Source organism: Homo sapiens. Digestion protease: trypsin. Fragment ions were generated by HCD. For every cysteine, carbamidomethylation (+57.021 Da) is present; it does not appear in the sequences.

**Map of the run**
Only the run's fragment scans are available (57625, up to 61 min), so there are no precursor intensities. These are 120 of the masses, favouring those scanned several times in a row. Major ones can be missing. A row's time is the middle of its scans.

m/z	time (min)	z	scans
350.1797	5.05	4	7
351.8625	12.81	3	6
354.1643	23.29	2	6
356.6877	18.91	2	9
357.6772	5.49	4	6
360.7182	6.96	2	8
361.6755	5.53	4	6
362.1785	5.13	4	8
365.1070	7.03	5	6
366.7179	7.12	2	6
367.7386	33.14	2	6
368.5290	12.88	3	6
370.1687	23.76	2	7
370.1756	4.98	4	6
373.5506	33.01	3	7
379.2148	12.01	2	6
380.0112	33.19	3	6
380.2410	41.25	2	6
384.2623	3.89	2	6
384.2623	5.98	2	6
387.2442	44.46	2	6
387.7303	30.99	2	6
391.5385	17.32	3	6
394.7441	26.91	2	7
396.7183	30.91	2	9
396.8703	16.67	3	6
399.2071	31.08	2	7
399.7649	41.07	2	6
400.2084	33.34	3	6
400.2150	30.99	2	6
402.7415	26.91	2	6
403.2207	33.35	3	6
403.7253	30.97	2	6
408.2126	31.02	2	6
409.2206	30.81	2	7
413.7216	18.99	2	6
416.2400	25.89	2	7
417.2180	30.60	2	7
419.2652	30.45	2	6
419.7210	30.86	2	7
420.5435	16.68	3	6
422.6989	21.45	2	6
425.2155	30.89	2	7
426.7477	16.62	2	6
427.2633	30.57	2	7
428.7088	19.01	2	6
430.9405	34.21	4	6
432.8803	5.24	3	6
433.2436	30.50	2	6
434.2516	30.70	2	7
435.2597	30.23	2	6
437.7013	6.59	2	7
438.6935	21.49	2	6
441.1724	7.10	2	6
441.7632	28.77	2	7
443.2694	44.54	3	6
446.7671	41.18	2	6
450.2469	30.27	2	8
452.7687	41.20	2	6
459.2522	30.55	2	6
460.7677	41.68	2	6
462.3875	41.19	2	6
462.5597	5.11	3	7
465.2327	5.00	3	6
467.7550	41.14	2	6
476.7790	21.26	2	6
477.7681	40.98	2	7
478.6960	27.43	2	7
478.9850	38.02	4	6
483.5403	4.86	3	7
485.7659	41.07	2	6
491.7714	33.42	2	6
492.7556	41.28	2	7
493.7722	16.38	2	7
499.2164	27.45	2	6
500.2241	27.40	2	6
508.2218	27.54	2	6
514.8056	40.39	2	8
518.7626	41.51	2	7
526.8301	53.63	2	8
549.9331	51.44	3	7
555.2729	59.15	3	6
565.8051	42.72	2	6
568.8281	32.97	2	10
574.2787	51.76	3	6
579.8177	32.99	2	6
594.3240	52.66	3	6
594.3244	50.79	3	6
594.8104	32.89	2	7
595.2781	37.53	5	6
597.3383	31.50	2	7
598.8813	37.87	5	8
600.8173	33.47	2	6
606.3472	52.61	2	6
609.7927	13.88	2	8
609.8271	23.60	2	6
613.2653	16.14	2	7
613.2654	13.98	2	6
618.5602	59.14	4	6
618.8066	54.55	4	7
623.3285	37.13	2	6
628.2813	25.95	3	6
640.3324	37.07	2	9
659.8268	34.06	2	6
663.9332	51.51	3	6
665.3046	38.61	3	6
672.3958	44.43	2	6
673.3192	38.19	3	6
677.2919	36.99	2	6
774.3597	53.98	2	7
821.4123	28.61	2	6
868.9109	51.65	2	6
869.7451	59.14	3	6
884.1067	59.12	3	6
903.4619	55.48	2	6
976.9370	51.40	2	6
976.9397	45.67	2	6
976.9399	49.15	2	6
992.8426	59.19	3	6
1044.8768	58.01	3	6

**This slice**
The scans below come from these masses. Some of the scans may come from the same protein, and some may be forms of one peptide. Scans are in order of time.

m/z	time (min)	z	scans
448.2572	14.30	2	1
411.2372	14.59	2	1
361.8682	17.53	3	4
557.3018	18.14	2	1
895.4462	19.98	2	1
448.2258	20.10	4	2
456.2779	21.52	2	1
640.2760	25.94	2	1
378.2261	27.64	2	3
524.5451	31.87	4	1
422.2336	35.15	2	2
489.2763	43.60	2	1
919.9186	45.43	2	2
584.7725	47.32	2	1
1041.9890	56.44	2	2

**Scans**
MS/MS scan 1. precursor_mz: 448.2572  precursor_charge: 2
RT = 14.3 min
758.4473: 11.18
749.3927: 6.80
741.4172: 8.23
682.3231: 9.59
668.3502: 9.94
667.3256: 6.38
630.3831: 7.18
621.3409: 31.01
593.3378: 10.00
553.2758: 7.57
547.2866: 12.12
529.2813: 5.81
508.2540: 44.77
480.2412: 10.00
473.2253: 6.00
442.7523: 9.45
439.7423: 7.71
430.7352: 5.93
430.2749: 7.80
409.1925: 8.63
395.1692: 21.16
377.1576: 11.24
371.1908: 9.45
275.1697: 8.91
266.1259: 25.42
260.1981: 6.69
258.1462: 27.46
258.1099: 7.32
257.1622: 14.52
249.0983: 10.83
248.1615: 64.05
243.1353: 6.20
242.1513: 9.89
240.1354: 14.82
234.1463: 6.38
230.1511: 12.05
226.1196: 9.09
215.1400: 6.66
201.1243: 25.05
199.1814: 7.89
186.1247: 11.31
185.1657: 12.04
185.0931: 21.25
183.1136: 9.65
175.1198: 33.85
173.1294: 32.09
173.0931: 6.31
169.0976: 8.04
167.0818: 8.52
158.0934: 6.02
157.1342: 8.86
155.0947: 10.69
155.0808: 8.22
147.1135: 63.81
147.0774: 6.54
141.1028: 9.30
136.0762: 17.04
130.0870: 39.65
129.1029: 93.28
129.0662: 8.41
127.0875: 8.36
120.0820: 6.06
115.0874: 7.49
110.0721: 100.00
Annotated peaks:
147.1135 → y1
275.1697 → y2
630.3831 → y5
758.4473 → y6
266.1259 → b2
395.1692 → b3
508.2540 → b4
621.3409 → b5
749.3927 → b6
129.1029 → y1-H2O
130.0870 → y1-NH3
257.1622 → y2-H2O
258.1462 → y2-NH3
741.4172 → y6-NH3
249.0983 → b2-NH3
377.1576 → b3-H2O
439.7423 → precursor-NH3^2
110.0721 → H immonium
Peptide matches: {"HQELLQK": "99%"}
Protein: Inner centromere protein (INCENP, Q9NQS7)

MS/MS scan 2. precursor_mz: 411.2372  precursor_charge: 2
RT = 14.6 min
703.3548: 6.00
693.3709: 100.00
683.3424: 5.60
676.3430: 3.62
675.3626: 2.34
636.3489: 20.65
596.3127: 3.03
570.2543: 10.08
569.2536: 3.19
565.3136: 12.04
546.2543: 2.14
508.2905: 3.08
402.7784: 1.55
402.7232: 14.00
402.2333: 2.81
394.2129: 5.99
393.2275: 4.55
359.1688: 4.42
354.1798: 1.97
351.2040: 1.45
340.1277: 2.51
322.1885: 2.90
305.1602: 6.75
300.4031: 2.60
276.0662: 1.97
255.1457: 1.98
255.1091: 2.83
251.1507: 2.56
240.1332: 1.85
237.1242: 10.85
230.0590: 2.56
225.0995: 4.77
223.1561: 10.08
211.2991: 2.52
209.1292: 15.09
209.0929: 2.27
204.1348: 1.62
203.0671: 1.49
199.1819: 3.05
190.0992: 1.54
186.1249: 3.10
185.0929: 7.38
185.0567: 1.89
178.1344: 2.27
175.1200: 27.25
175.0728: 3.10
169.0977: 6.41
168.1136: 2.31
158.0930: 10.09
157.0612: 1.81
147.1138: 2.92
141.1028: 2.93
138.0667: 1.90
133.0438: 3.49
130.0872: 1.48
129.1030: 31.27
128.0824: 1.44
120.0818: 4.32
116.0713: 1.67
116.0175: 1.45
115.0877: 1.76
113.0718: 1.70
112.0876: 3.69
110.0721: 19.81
Annotated peaks:
175.1200 → y1
322.1885 → y2
508.2905 → y4
565.3136 → y5
636.3489 → y6
693.3709 → y7
186.1249 → b2
158.0930 → y1-NH3
305.1602 → y2-NH3
675.3626 → y7-H2O
676.3430 → y7-NH3
168.1136 → b2-H2O
169.0977 → b2-NH3
240.1332 → b3-NH3
402.2333 → precursor-H2O^2
402.7232 → precursor-NH3^2
112.0876 → R-NH3 immonium
120.0818 → F immonium
Peptide matches: {"KGAGSVFR": "95%"}
Protein: Large ribosomal subunit protein uL2 (RPL8, P62917)

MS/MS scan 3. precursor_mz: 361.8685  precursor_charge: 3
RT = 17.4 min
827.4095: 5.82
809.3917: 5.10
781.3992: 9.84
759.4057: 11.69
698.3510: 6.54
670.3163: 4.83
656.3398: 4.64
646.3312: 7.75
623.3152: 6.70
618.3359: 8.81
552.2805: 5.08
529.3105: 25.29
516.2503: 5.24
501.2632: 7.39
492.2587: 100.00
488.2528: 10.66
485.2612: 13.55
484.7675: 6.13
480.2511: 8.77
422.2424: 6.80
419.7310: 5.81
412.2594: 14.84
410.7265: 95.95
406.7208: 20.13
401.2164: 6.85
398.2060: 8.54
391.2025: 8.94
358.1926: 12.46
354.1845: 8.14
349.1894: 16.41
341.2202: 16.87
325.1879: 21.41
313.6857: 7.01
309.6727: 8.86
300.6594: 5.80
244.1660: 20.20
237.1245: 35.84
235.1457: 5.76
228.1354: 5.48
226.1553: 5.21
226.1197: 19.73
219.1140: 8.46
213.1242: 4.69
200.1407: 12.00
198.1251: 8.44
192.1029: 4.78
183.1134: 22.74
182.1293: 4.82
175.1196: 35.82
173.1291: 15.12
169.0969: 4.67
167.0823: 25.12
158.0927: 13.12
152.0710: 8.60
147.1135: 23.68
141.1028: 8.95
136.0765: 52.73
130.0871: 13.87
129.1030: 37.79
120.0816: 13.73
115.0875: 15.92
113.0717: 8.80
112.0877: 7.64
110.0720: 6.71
Annotated peaks:
175.1196 → y1
759.4057 → y6
226.1197 → b2
325.1879 → b3
618.3359 → b5
309.6727 → b5^2
406.7208 → b7^2
158.0927 → y1-NH3
398.2060 → b7-NH3^2
198.1251 → a2
110.0720 → H immonium
112.0877 → R-NH3 immonium
Peptide matches: {"QPVHRGHPR": "40%", "AAQPSPSTVPK picked at isotope +1": "10%", "something unlisted": "50%"}
Protein: von Willebrand factor A domain-containing protein 5B1 (VWA5B1, Q5TIE3), if the peptide is right

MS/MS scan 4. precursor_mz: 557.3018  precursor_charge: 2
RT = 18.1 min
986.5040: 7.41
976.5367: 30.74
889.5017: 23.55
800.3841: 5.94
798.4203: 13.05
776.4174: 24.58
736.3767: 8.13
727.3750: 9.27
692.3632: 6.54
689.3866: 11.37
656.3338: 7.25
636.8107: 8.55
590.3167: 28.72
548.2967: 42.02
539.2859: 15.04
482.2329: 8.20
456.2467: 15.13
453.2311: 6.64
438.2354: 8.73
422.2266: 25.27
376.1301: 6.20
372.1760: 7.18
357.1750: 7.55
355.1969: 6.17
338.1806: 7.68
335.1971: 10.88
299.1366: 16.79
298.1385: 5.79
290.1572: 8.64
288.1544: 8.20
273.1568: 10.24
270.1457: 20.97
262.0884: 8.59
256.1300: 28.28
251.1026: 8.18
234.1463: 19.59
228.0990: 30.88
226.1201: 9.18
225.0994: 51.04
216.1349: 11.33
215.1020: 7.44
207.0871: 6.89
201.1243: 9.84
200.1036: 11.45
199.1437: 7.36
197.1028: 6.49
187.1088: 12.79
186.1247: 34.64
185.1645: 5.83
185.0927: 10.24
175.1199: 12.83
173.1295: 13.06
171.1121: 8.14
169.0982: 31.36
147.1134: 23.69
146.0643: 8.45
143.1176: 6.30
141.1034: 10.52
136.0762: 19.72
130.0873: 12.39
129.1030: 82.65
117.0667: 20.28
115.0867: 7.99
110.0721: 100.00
Annotated peaks:
147.1134 → y1
234.1463 → y2
335.1971 → y3
422.2266 → y4
689.3866 → y7
776.4174 → y8
889.5017 → y9
976.5367 → y10
225.0994 → b2
338.1806 → b3
482.2329 → b5
129.1030 → y1-H2O
130.0873 → y1-NH3
216.1349 → y2-H2O
207.0871 → b2-H2O
197.1028 → a2
548.2967 → precursor-H2O^2
270.1457 → internal SIS-H2O
288.1544 → internal SIS
355.1969 → internal ISGP
110.0721 → H immonium
Peptide matches: {"HSISGPISTSK": "99%"}
Protein: Cytospin-A (SPECC1L, Q69YQ0)

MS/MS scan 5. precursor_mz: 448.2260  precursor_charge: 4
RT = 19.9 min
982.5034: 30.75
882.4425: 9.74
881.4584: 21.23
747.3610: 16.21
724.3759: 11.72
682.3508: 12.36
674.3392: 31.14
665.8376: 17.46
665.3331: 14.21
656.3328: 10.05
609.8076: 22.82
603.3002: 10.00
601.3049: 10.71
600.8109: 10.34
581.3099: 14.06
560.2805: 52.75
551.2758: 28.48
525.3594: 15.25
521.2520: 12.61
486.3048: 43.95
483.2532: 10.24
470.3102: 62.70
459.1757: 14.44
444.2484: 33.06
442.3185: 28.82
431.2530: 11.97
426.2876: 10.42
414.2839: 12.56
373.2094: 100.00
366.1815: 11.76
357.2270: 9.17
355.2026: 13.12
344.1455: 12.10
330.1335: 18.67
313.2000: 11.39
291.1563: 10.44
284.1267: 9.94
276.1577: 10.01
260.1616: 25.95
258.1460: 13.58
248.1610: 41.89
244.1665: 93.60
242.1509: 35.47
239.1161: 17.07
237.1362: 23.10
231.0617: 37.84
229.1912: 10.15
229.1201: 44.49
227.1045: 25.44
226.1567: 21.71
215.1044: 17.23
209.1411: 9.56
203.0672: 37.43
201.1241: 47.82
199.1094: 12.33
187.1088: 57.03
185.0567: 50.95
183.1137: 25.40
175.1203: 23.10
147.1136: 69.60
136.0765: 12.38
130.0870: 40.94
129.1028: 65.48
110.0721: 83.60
Annotated peaks:
147.1136 → y1
276.1577 → y2
373.2094 → y3
187.1088 → y3^2
444.2484 → y4
581.3099 → y5
291.1563 → y5^2
682.3508 → y6
881.4584 → y8
982.5034 → y9
560.2805 → y10^2
609.8076 → y11^2
674.3392 → y12^2
521.2520 → y14^3
229.1201 → b2
344.1455 → b3
129.1028 → y1-H2O
130.0870 → y1-NH3
258.1460 → y2-H2O
355.2026 → y3-H2O
665.3331 → y6-NH3
551.2758 → y10-H2O^2
600.8109 → y11-H2O^2
601.3049 → y11-NH3^2
201.1241 → a2
199.1094 → internal PE-CO
203.0672 → internal DD-CO
209.1411 → internal VH-CO
215.1044 → internal DV
227.1045 → internal PE
231.0617 → internal DD
237.1362 → internal VH
239.1161 → internal HT
330.1335 → internal DDV
366.1815 → internal EVH
459.1757 → internal DDVE
110.0721 → H immonium
Peptide matches: {"IDDVEVHTAQTHAPEK": "99%"}

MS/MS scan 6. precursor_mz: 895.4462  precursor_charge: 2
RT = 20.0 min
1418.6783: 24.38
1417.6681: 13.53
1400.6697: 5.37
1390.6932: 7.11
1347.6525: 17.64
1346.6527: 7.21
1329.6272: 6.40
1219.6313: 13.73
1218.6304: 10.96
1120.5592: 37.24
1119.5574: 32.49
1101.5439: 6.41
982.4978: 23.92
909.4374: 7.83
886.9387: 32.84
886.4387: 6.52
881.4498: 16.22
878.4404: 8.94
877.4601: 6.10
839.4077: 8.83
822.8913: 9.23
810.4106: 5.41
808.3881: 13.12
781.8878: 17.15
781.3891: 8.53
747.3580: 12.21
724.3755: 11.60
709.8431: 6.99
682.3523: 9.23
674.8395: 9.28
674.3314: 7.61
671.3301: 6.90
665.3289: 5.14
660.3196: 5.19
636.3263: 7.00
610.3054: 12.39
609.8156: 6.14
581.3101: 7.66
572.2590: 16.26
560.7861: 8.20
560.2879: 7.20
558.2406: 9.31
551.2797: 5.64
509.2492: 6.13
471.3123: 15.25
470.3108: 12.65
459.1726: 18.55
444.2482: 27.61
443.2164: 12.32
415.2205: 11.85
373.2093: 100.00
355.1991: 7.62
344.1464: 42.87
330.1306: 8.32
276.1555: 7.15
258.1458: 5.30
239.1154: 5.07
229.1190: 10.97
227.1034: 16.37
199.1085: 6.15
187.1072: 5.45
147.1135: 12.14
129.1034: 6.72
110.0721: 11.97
The same neutral mass as scan 5, at another charge and at about the same time. Shared peaks include that scan's y4, y5, y6, y8, y9, y10^2, y11^2 and y12^2.
Annotated peaks:
147.1135 → y1
276.1555 → y2
373.2093 → y3
444.2482 → y4
581.3101 → y5
682.3523 → y6
810.4106 → y7
881.4498 → y8
982.4978 → y9
1119.5574 → y10
560.2879 → y10^2
1218.6304 → y11
609.8156 → y11^2
1347.6525 → y12
674.3314 → y12^2
781.3891 → y14^2
229.1190 → b2
344.1464 → b3
443.2164 → b4
572.2590 → b5
671.3301 → b6
808.3881 → b7
909.4374 → b8
1346.6527 → b12
1417.6681 → b13
129.1034 → y1-H2O
258.1458 → y2-H2O
355.1991 → y3-H2O
665.3289 → y6-NH3
1101.5439 → y10-H2O
551.2797 → y10-H2O^2
1329.6272 → b12-NH3
1400.6697 → b13-NH3
415.2205 → a4
886.4387 → precursor-H2O^2
886.9387 → precursor-NH3^2
199.1085 → internal PE-CO
227.1034 → internal PE
239.1154 → internal HT
330.1306 → internal DDV
459.1726 → internal DDVE
110.0721 → H immonium
560.7861 → y10^2 iso1
1120.5592 → y10 iso1
1219.6313 → y11 iso1
Peptide matches: {"IDDVEVHTAQTHAPEK": "99%"}

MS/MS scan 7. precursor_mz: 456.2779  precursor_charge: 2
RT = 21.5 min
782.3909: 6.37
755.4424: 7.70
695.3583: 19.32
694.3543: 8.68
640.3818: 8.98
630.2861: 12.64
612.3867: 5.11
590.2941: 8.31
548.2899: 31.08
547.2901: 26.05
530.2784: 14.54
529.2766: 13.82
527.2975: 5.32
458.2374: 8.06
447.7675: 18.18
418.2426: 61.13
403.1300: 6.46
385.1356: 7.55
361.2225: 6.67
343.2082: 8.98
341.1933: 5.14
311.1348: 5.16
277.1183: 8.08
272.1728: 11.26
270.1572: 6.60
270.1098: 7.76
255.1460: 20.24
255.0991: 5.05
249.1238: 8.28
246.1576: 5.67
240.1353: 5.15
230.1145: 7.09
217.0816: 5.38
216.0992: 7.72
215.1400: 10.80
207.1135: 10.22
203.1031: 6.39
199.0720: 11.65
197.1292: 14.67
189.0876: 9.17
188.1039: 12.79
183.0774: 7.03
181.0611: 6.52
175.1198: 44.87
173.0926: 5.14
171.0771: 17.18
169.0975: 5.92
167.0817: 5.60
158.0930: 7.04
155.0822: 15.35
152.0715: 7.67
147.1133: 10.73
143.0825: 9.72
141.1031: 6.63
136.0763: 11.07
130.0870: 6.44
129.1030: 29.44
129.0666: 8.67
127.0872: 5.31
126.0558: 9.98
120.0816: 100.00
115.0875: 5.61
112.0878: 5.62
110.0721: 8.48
Annotated peaks:
175.1198 → y1
272.1728 → y2
755.4424 → y7
527.2975 → b5
640.3818 → b6
158.0930 → y1-NH3
255.1460 → y2-NH3
612.3867 → a6
447.7675 → precursor-NH3^2
112.0878 → R-NH3 immonium
Peptide matches: {"RGAEILPR": "95%"}
Protein: Unconventional myosin-VI (MYO6, Q9UM54)

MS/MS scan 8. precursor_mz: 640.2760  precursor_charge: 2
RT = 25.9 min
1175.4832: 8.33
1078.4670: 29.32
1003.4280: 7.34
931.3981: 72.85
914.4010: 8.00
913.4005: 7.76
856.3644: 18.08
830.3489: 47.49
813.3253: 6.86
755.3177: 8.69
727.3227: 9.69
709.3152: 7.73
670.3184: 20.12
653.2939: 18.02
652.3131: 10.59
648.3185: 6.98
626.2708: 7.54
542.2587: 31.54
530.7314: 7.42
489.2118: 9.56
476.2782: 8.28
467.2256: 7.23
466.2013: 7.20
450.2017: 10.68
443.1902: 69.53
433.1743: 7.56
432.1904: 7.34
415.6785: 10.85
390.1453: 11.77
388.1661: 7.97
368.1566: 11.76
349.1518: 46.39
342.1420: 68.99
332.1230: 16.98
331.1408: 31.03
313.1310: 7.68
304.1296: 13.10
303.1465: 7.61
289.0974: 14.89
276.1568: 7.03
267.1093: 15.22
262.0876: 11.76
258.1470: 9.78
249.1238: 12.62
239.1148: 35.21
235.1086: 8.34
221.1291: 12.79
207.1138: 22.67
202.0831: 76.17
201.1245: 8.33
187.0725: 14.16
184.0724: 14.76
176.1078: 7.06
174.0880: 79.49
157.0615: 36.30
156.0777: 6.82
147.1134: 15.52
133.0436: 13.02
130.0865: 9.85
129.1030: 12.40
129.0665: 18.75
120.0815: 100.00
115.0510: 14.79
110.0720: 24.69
Annotated peaks:
342.1420 → y3
443.1902 → y4
542.2587 → y5
670.3184 → y6
830.3489 → y7
415.6785 → y7^2
931.3981 → y8
466.2013 → y8^2
1078.4670 → y9
202.0831 → b2
349.1518 → b3
450.2017 → b4
187.0725 → y2-H2O
652.3131 → y6-H2O
653.2939 → y6-NH3
813.3253 → y7-NH3
530.7314 → y9-H2O^2
184.0724 → b2-H2O
331.1408 → b3-H2O
332.1230 → b3-NH3
432.1904 → b4-H2O
433.1743 → b4-NH3
174.0880 → a2
201.1245 → internal VT
207.1138 → internal SF-CO
221.1291 → internal FT-CO
235.1086 → internal SF
239.1148 → internal TH
249.1238 → internal FT
262.0876 → internal TC
267.1093 → internal HE
289.0974 → internal CQ
368.1566 → internal THE
388.1661 → internal CQV
390.1453 → internal TCQ
467.2256 → internal VTHE
489.2118 → internal TCQV
110.0720 → H immonium
120.0815 → F immonium
133.0436 → C(cam) immonium
Peptide matches: {"NSFTCQVTHEG": "99%"}

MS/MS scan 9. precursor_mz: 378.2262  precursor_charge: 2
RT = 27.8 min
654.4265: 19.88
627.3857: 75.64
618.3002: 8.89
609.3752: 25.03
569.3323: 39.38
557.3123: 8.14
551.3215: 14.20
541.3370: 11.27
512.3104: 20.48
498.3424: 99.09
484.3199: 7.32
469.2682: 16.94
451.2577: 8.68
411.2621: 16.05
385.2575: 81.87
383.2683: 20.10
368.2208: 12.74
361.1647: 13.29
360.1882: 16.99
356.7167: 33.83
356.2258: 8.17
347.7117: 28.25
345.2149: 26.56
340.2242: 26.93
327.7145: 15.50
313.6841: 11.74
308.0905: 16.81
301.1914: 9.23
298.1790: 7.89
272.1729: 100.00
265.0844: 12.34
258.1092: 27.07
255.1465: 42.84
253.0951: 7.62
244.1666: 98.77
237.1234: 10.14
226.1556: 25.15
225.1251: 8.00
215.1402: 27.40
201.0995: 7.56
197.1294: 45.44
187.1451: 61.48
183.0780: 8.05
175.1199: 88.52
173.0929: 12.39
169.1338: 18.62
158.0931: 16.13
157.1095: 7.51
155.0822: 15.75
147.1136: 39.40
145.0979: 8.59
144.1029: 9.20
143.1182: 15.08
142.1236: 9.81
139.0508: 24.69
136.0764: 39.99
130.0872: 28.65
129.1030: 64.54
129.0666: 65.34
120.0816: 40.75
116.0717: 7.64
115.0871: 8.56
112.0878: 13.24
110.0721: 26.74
Annotated peaks:
175.1199 → y1
272.1729 → y2
385.2575 → y3
498.3424 → y4
627.3857 → y5
129.0666 → b2
258.1092 → b3
157.1095 → y1-H2O
158.0931 → y1-NH3
255.1465 → y2-NH3
609.3752 → y5-H2O
112.0878 → R-NH3 immonium
Peptide matches: {"GAEILPR": "99%"}
Protein: Unconventional myosin-VI (MYO6, Q9UM54)

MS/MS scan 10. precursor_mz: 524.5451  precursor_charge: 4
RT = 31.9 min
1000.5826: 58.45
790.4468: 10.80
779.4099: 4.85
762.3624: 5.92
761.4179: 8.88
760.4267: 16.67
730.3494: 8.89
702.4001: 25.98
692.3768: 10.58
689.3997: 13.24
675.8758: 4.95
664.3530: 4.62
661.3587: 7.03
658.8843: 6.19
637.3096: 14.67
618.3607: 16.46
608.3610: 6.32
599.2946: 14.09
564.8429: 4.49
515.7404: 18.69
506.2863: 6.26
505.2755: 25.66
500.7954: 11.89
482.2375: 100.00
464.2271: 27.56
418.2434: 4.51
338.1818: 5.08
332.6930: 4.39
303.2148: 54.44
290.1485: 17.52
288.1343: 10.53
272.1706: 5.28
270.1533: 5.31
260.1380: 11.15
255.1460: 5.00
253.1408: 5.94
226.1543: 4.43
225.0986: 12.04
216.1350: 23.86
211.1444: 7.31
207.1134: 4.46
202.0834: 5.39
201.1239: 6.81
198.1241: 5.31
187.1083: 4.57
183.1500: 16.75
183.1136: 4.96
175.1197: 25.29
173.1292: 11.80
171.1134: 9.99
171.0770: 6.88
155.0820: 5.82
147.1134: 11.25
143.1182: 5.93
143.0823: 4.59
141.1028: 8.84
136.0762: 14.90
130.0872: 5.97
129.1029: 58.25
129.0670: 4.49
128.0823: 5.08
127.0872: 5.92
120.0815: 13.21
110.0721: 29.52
Relative to scan 4, this peptide measures about 981.56 Da heavier. Shared peaks include scan 4's b2, b3 and b5.
Annotated peaks:
175.1197 → y1
303.2148 → y2
418.2434 → y3
505.2755 → y4
253.1408 → y4^2
618.3607 → y5
689.3997 → y6
790.4468 → y7
1000.5826 → y9
500.7954 → y9^2
564.8429 → y10^2
608.3610 → y11^2
658.8843 → y12^2
702.4001 → y13^2
225.0986 → b2
338.1818 → b3
482.2375 → b5
290.1485 → b6^2
692.3768 → b7
779.4099 → b8
464.2271 → b5-H2O
127.0872 → internal GP-CO
155.0820 → internal GP
173.1292 → internal SI-CO
183.1136 → internal SI-H2O
183.1500 → internal PI-CO
198.1241 → internal SK-H2O
201.1239 → internal SI
211.1444 → internal PI
216.1350 → internal SK
226.1543 → internal KP
110.0721 → H immonium
Peptide matches: {"HSISGPISTSKPLTALSDKR": "99%"}
Protein: Cytospin-A (SPECC1L, Q69YQ0)

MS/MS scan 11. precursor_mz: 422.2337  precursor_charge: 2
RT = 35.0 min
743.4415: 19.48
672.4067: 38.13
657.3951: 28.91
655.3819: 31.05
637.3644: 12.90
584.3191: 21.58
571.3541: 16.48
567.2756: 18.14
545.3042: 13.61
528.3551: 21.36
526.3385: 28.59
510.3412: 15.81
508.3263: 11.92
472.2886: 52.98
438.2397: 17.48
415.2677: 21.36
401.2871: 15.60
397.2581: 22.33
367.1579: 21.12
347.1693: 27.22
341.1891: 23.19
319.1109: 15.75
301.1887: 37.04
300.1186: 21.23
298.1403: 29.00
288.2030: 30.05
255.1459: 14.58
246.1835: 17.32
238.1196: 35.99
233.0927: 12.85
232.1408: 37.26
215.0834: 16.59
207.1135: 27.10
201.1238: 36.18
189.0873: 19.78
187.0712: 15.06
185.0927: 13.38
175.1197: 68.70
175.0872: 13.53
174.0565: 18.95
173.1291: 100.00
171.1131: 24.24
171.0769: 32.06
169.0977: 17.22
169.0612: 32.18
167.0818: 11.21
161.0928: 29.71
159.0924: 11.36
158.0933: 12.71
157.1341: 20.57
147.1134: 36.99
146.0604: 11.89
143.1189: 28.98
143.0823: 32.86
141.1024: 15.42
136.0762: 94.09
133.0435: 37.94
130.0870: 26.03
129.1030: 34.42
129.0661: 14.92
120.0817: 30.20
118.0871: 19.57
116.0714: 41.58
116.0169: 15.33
Annotated peaks:
147.1134 → y1
301.1887 → y3
526.3385 → y5
655.3819 → y6
189.0873 → b2
129.1030 → y1-H2O
130.0870 → y1-NH3
637.3644 → y6-H2O
171.0769 → b2-H2O
300.1186 → b3-H2O
161.0928 → a2
Peptide matches: {"STEKPPGK": "98%"}
Protein: G1/S-specific cyclin-E2 (CCNE2, O96020)

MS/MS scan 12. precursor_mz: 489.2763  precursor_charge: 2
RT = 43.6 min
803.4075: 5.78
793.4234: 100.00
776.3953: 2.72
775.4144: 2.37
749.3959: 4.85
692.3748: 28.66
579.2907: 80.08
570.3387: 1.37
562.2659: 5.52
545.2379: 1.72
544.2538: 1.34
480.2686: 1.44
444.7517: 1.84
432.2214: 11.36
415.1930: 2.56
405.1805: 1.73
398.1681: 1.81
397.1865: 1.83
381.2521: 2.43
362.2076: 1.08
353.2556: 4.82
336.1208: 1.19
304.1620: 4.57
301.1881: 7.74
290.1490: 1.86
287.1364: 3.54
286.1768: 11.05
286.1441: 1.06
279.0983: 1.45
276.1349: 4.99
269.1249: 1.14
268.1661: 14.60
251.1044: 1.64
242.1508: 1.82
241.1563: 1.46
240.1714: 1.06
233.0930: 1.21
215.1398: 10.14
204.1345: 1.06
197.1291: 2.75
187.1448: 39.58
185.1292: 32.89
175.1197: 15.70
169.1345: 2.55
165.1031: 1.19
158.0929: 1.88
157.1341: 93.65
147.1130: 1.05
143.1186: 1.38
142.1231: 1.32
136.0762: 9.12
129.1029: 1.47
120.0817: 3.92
Annotated peaks:
175.1197 → y1
304.1620 → y2
692.3748 → y5
793.4234 → y6
185.1292 → b2
286.1768 → b3
158.0929 → y1-NH3
287.1364 → y2-NH3
775.4144 → y6-H2O
776.3953 → y6-NH3
444.7517 → y7-H2O^2
268.1661 → b3-H2O
157.1341 → a2
480.2686 → precursor-H2O^2
187.1448 → internal LT-CO
197.1291 → internal LT-H2O
215.1398 → internal LT
120.0817 → F immonium
Peptide matches: {"ALTKFP[+15.9949]ER": "35%", "something unlisted": "65%"}
Protein: Small subunit processome component 20 homolog (UTP20, O75691), if the peptide is right

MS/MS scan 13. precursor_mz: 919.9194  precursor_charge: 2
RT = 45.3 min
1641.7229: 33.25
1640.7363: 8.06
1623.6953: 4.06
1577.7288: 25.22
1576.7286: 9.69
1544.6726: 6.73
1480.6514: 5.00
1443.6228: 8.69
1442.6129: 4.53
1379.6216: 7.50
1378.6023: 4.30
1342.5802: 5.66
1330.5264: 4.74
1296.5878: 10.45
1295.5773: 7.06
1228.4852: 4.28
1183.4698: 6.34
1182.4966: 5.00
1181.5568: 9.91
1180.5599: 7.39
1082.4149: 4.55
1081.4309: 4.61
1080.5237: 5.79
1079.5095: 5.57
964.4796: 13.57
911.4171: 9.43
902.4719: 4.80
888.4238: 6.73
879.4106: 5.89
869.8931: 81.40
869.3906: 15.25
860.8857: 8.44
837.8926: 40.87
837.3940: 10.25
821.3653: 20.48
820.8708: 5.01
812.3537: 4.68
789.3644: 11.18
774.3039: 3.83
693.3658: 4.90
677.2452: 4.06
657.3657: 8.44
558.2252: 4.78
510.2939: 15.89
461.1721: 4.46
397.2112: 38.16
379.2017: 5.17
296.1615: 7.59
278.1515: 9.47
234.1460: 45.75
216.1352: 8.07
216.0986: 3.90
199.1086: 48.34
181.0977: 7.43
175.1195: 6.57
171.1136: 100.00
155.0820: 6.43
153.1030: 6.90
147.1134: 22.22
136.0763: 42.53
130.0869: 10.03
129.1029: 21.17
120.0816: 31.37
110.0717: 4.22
Annotated peaks:
147.1134 → y1
234.1460 → y2
510.2939 → y4
657.3657 → y5
964.4796 → y8
1079.5095 → y9
1180.5599 → y10
1295.5773 → y11
1640.7363 → y14
820.8708 → y14^2
869.3906 → y15^2
199.1086 → b2
296.1615 → b3
397.2112 → b4
1442.6129 → b13
129.1029 → y1-H2O
130.0869 → y1-NH3
216.1352 → y2-H2O
1576.7286 → y14-CH4SO
1623.6953 → y14-NH3
812.3537 → y14-NH3^2
837.3940 → y15-CH4SO^2
860.8857 → y15-NH3^2
181.0977 → b2-H2O
278.1515 → b3-H2O
379.2017 → b4-H2O
171.1136 → a2
461.1721 → internal PTM[+15.9949]D
558.2252 → internal PPTM[+15.9949]D
677.2452 → internal PTM[+15.9949]DTD
120.0816 → F immonium
136.0763 → Y immonium
1181.5568 → y10 iso1
1296.5878 → y11 iso1
Peptide matches: {"TPPTM[+15.9949]DTDGSYFLYSK": "99%"}

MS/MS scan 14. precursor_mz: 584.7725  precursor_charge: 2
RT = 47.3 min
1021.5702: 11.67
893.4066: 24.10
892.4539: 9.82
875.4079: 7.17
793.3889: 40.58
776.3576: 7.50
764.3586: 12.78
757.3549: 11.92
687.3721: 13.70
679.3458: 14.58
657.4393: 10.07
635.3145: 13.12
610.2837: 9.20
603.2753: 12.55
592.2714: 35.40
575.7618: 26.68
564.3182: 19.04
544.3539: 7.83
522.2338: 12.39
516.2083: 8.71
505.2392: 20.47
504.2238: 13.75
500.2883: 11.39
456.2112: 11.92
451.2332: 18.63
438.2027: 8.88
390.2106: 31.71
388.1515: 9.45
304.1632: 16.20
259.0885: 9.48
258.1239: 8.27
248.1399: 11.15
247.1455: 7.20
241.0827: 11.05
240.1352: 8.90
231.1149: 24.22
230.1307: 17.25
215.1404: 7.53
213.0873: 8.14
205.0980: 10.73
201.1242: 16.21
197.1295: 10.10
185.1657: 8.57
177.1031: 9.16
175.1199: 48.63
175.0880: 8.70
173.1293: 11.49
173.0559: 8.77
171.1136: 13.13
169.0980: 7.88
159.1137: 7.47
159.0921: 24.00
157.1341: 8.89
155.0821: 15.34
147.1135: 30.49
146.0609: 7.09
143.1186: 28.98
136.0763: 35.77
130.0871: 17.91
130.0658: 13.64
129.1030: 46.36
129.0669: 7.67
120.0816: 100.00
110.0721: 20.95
Annotated peaks:
175.1199 → y1
304.1632 → y2
522.2338 → y3
635.3145 → y4
764.3586 → y5
893.4066 → y6
504.2238 → y3-H2O
438.2027 → y6-H2O^2
258.1239 → b2-H2O
388.1515 → b3-NH3
516.2083 → b4-H2O
248.1399 → a2
575.7618 → precursor-H2O^2
120.0816 → F immonium
159.0921 → W immonium
Peptide matches: {"QFEEIW[+31.9898]ER": "90%"}
Protein: Unconventional myosin-VI (MYO6, Q9UM54)

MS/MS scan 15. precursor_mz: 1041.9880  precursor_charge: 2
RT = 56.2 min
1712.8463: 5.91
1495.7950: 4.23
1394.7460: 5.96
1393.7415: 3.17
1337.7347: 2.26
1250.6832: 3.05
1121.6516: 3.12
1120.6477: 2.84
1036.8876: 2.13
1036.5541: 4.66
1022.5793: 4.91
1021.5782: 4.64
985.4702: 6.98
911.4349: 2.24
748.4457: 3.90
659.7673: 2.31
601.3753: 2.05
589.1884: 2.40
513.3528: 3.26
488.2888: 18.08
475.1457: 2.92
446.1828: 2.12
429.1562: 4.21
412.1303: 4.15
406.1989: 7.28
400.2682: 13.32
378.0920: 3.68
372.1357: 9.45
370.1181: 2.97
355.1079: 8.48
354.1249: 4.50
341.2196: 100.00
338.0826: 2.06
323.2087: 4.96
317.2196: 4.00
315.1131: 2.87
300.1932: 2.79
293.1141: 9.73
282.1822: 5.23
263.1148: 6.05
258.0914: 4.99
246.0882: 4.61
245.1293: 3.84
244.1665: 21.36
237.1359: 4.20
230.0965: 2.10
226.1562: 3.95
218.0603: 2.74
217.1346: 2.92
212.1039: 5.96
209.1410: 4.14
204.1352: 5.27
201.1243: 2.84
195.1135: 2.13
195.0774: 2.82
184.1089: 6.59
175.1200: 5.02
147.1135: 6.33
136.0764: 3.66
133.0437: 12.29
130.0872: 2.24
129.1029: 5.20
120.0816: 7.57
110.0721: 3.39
Annotated peaks:
147.1135 → y1
244.1665 → y2
341.2196 → y3
488.2888 → y4
601.3753 → y5
748.4457 → y6
1021.5782 → y9
1120.6477 → y10
1393.7415 → y13
212.1039 → b2
372.1357 → b3
429.1562 → b4
589.1884 → b5
129.1029 → y1-H2O
130.0872 → y1-NH3
226.1562 → y2-H2O
323.2087 → y3-H2O
195.0774 → b2-NH3
354.1249 → b3-H2O
355.1079 → b3-NH3
412.1303 → b4-NH3
184.1089 → a2
195.1135 → internal PP
217.1346 → internal FP-CO
218.0603 → internal CG
230.0965 → internal PC-CO
245.1293 → internal FP
258.0914 → internal PC
315.1131 → internal PCG
378.0920 → internal CGC
475.1457 → internal PCGC
120.0816 → F immonium
133.0437 → C(cam) immonium
1022.5793 → y9 iso1
1121.6516 → y10 iso1
Peptide matches: {"NPCGCTGSEVSSVFIFPPK": "99%"}

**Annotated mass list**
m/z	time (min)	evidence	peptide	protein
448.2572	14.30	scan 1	HQELLQK	INCENP
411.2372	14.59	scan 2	KGAGSVFR	RPL8
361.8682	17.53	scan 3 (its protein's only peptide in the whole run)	QPVHRGHPR (only a guess)	VWA5B1, if the peptide is right (rests on one peptide)
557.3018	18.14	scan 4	HSISGPISTSK	SPECC1L
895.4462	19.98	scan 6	IDDVEVHTAQTHAPEK	-
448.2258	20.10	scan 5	IDDVEVHTAQTHAPEK	-
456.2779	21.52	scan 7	RGAEILPR	MYO6
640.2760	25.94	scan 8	NSFTCQVTHEG	-
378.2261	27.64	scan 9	GAEILPR	MYO6
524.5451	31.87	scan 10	HSISGPISTSKPLTALSDKR	SPECC1L
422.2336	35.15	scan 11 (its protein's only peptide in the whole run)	STEKPPGK	CCNE2 (rests on one peptide)
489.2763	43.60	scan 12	ALTKFP[+15.9949]ER (only a guess)	UTP20, if the peptide is right
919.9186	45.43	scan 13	TPPTM[+15.9949]DTDGSYFLYSK	-
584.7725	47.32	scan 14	QFEEIW[+31.9898]ER	MYO6
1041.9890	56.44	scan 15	NPCGCTGSEVSSVFIFPPK	-

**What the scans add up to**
- Scans 4 and 10: 2 peptides of Cytospin-A (SPECC1L, Q69YQ0). These scans cover residues 886-905 of its 1117 residues.
- Scans 7, 9 and 14: 3 peptides of Unconventional myosin-VI (MYO6, Q9UM54). These scans cover residues 1249-1264 of its 1294 residues.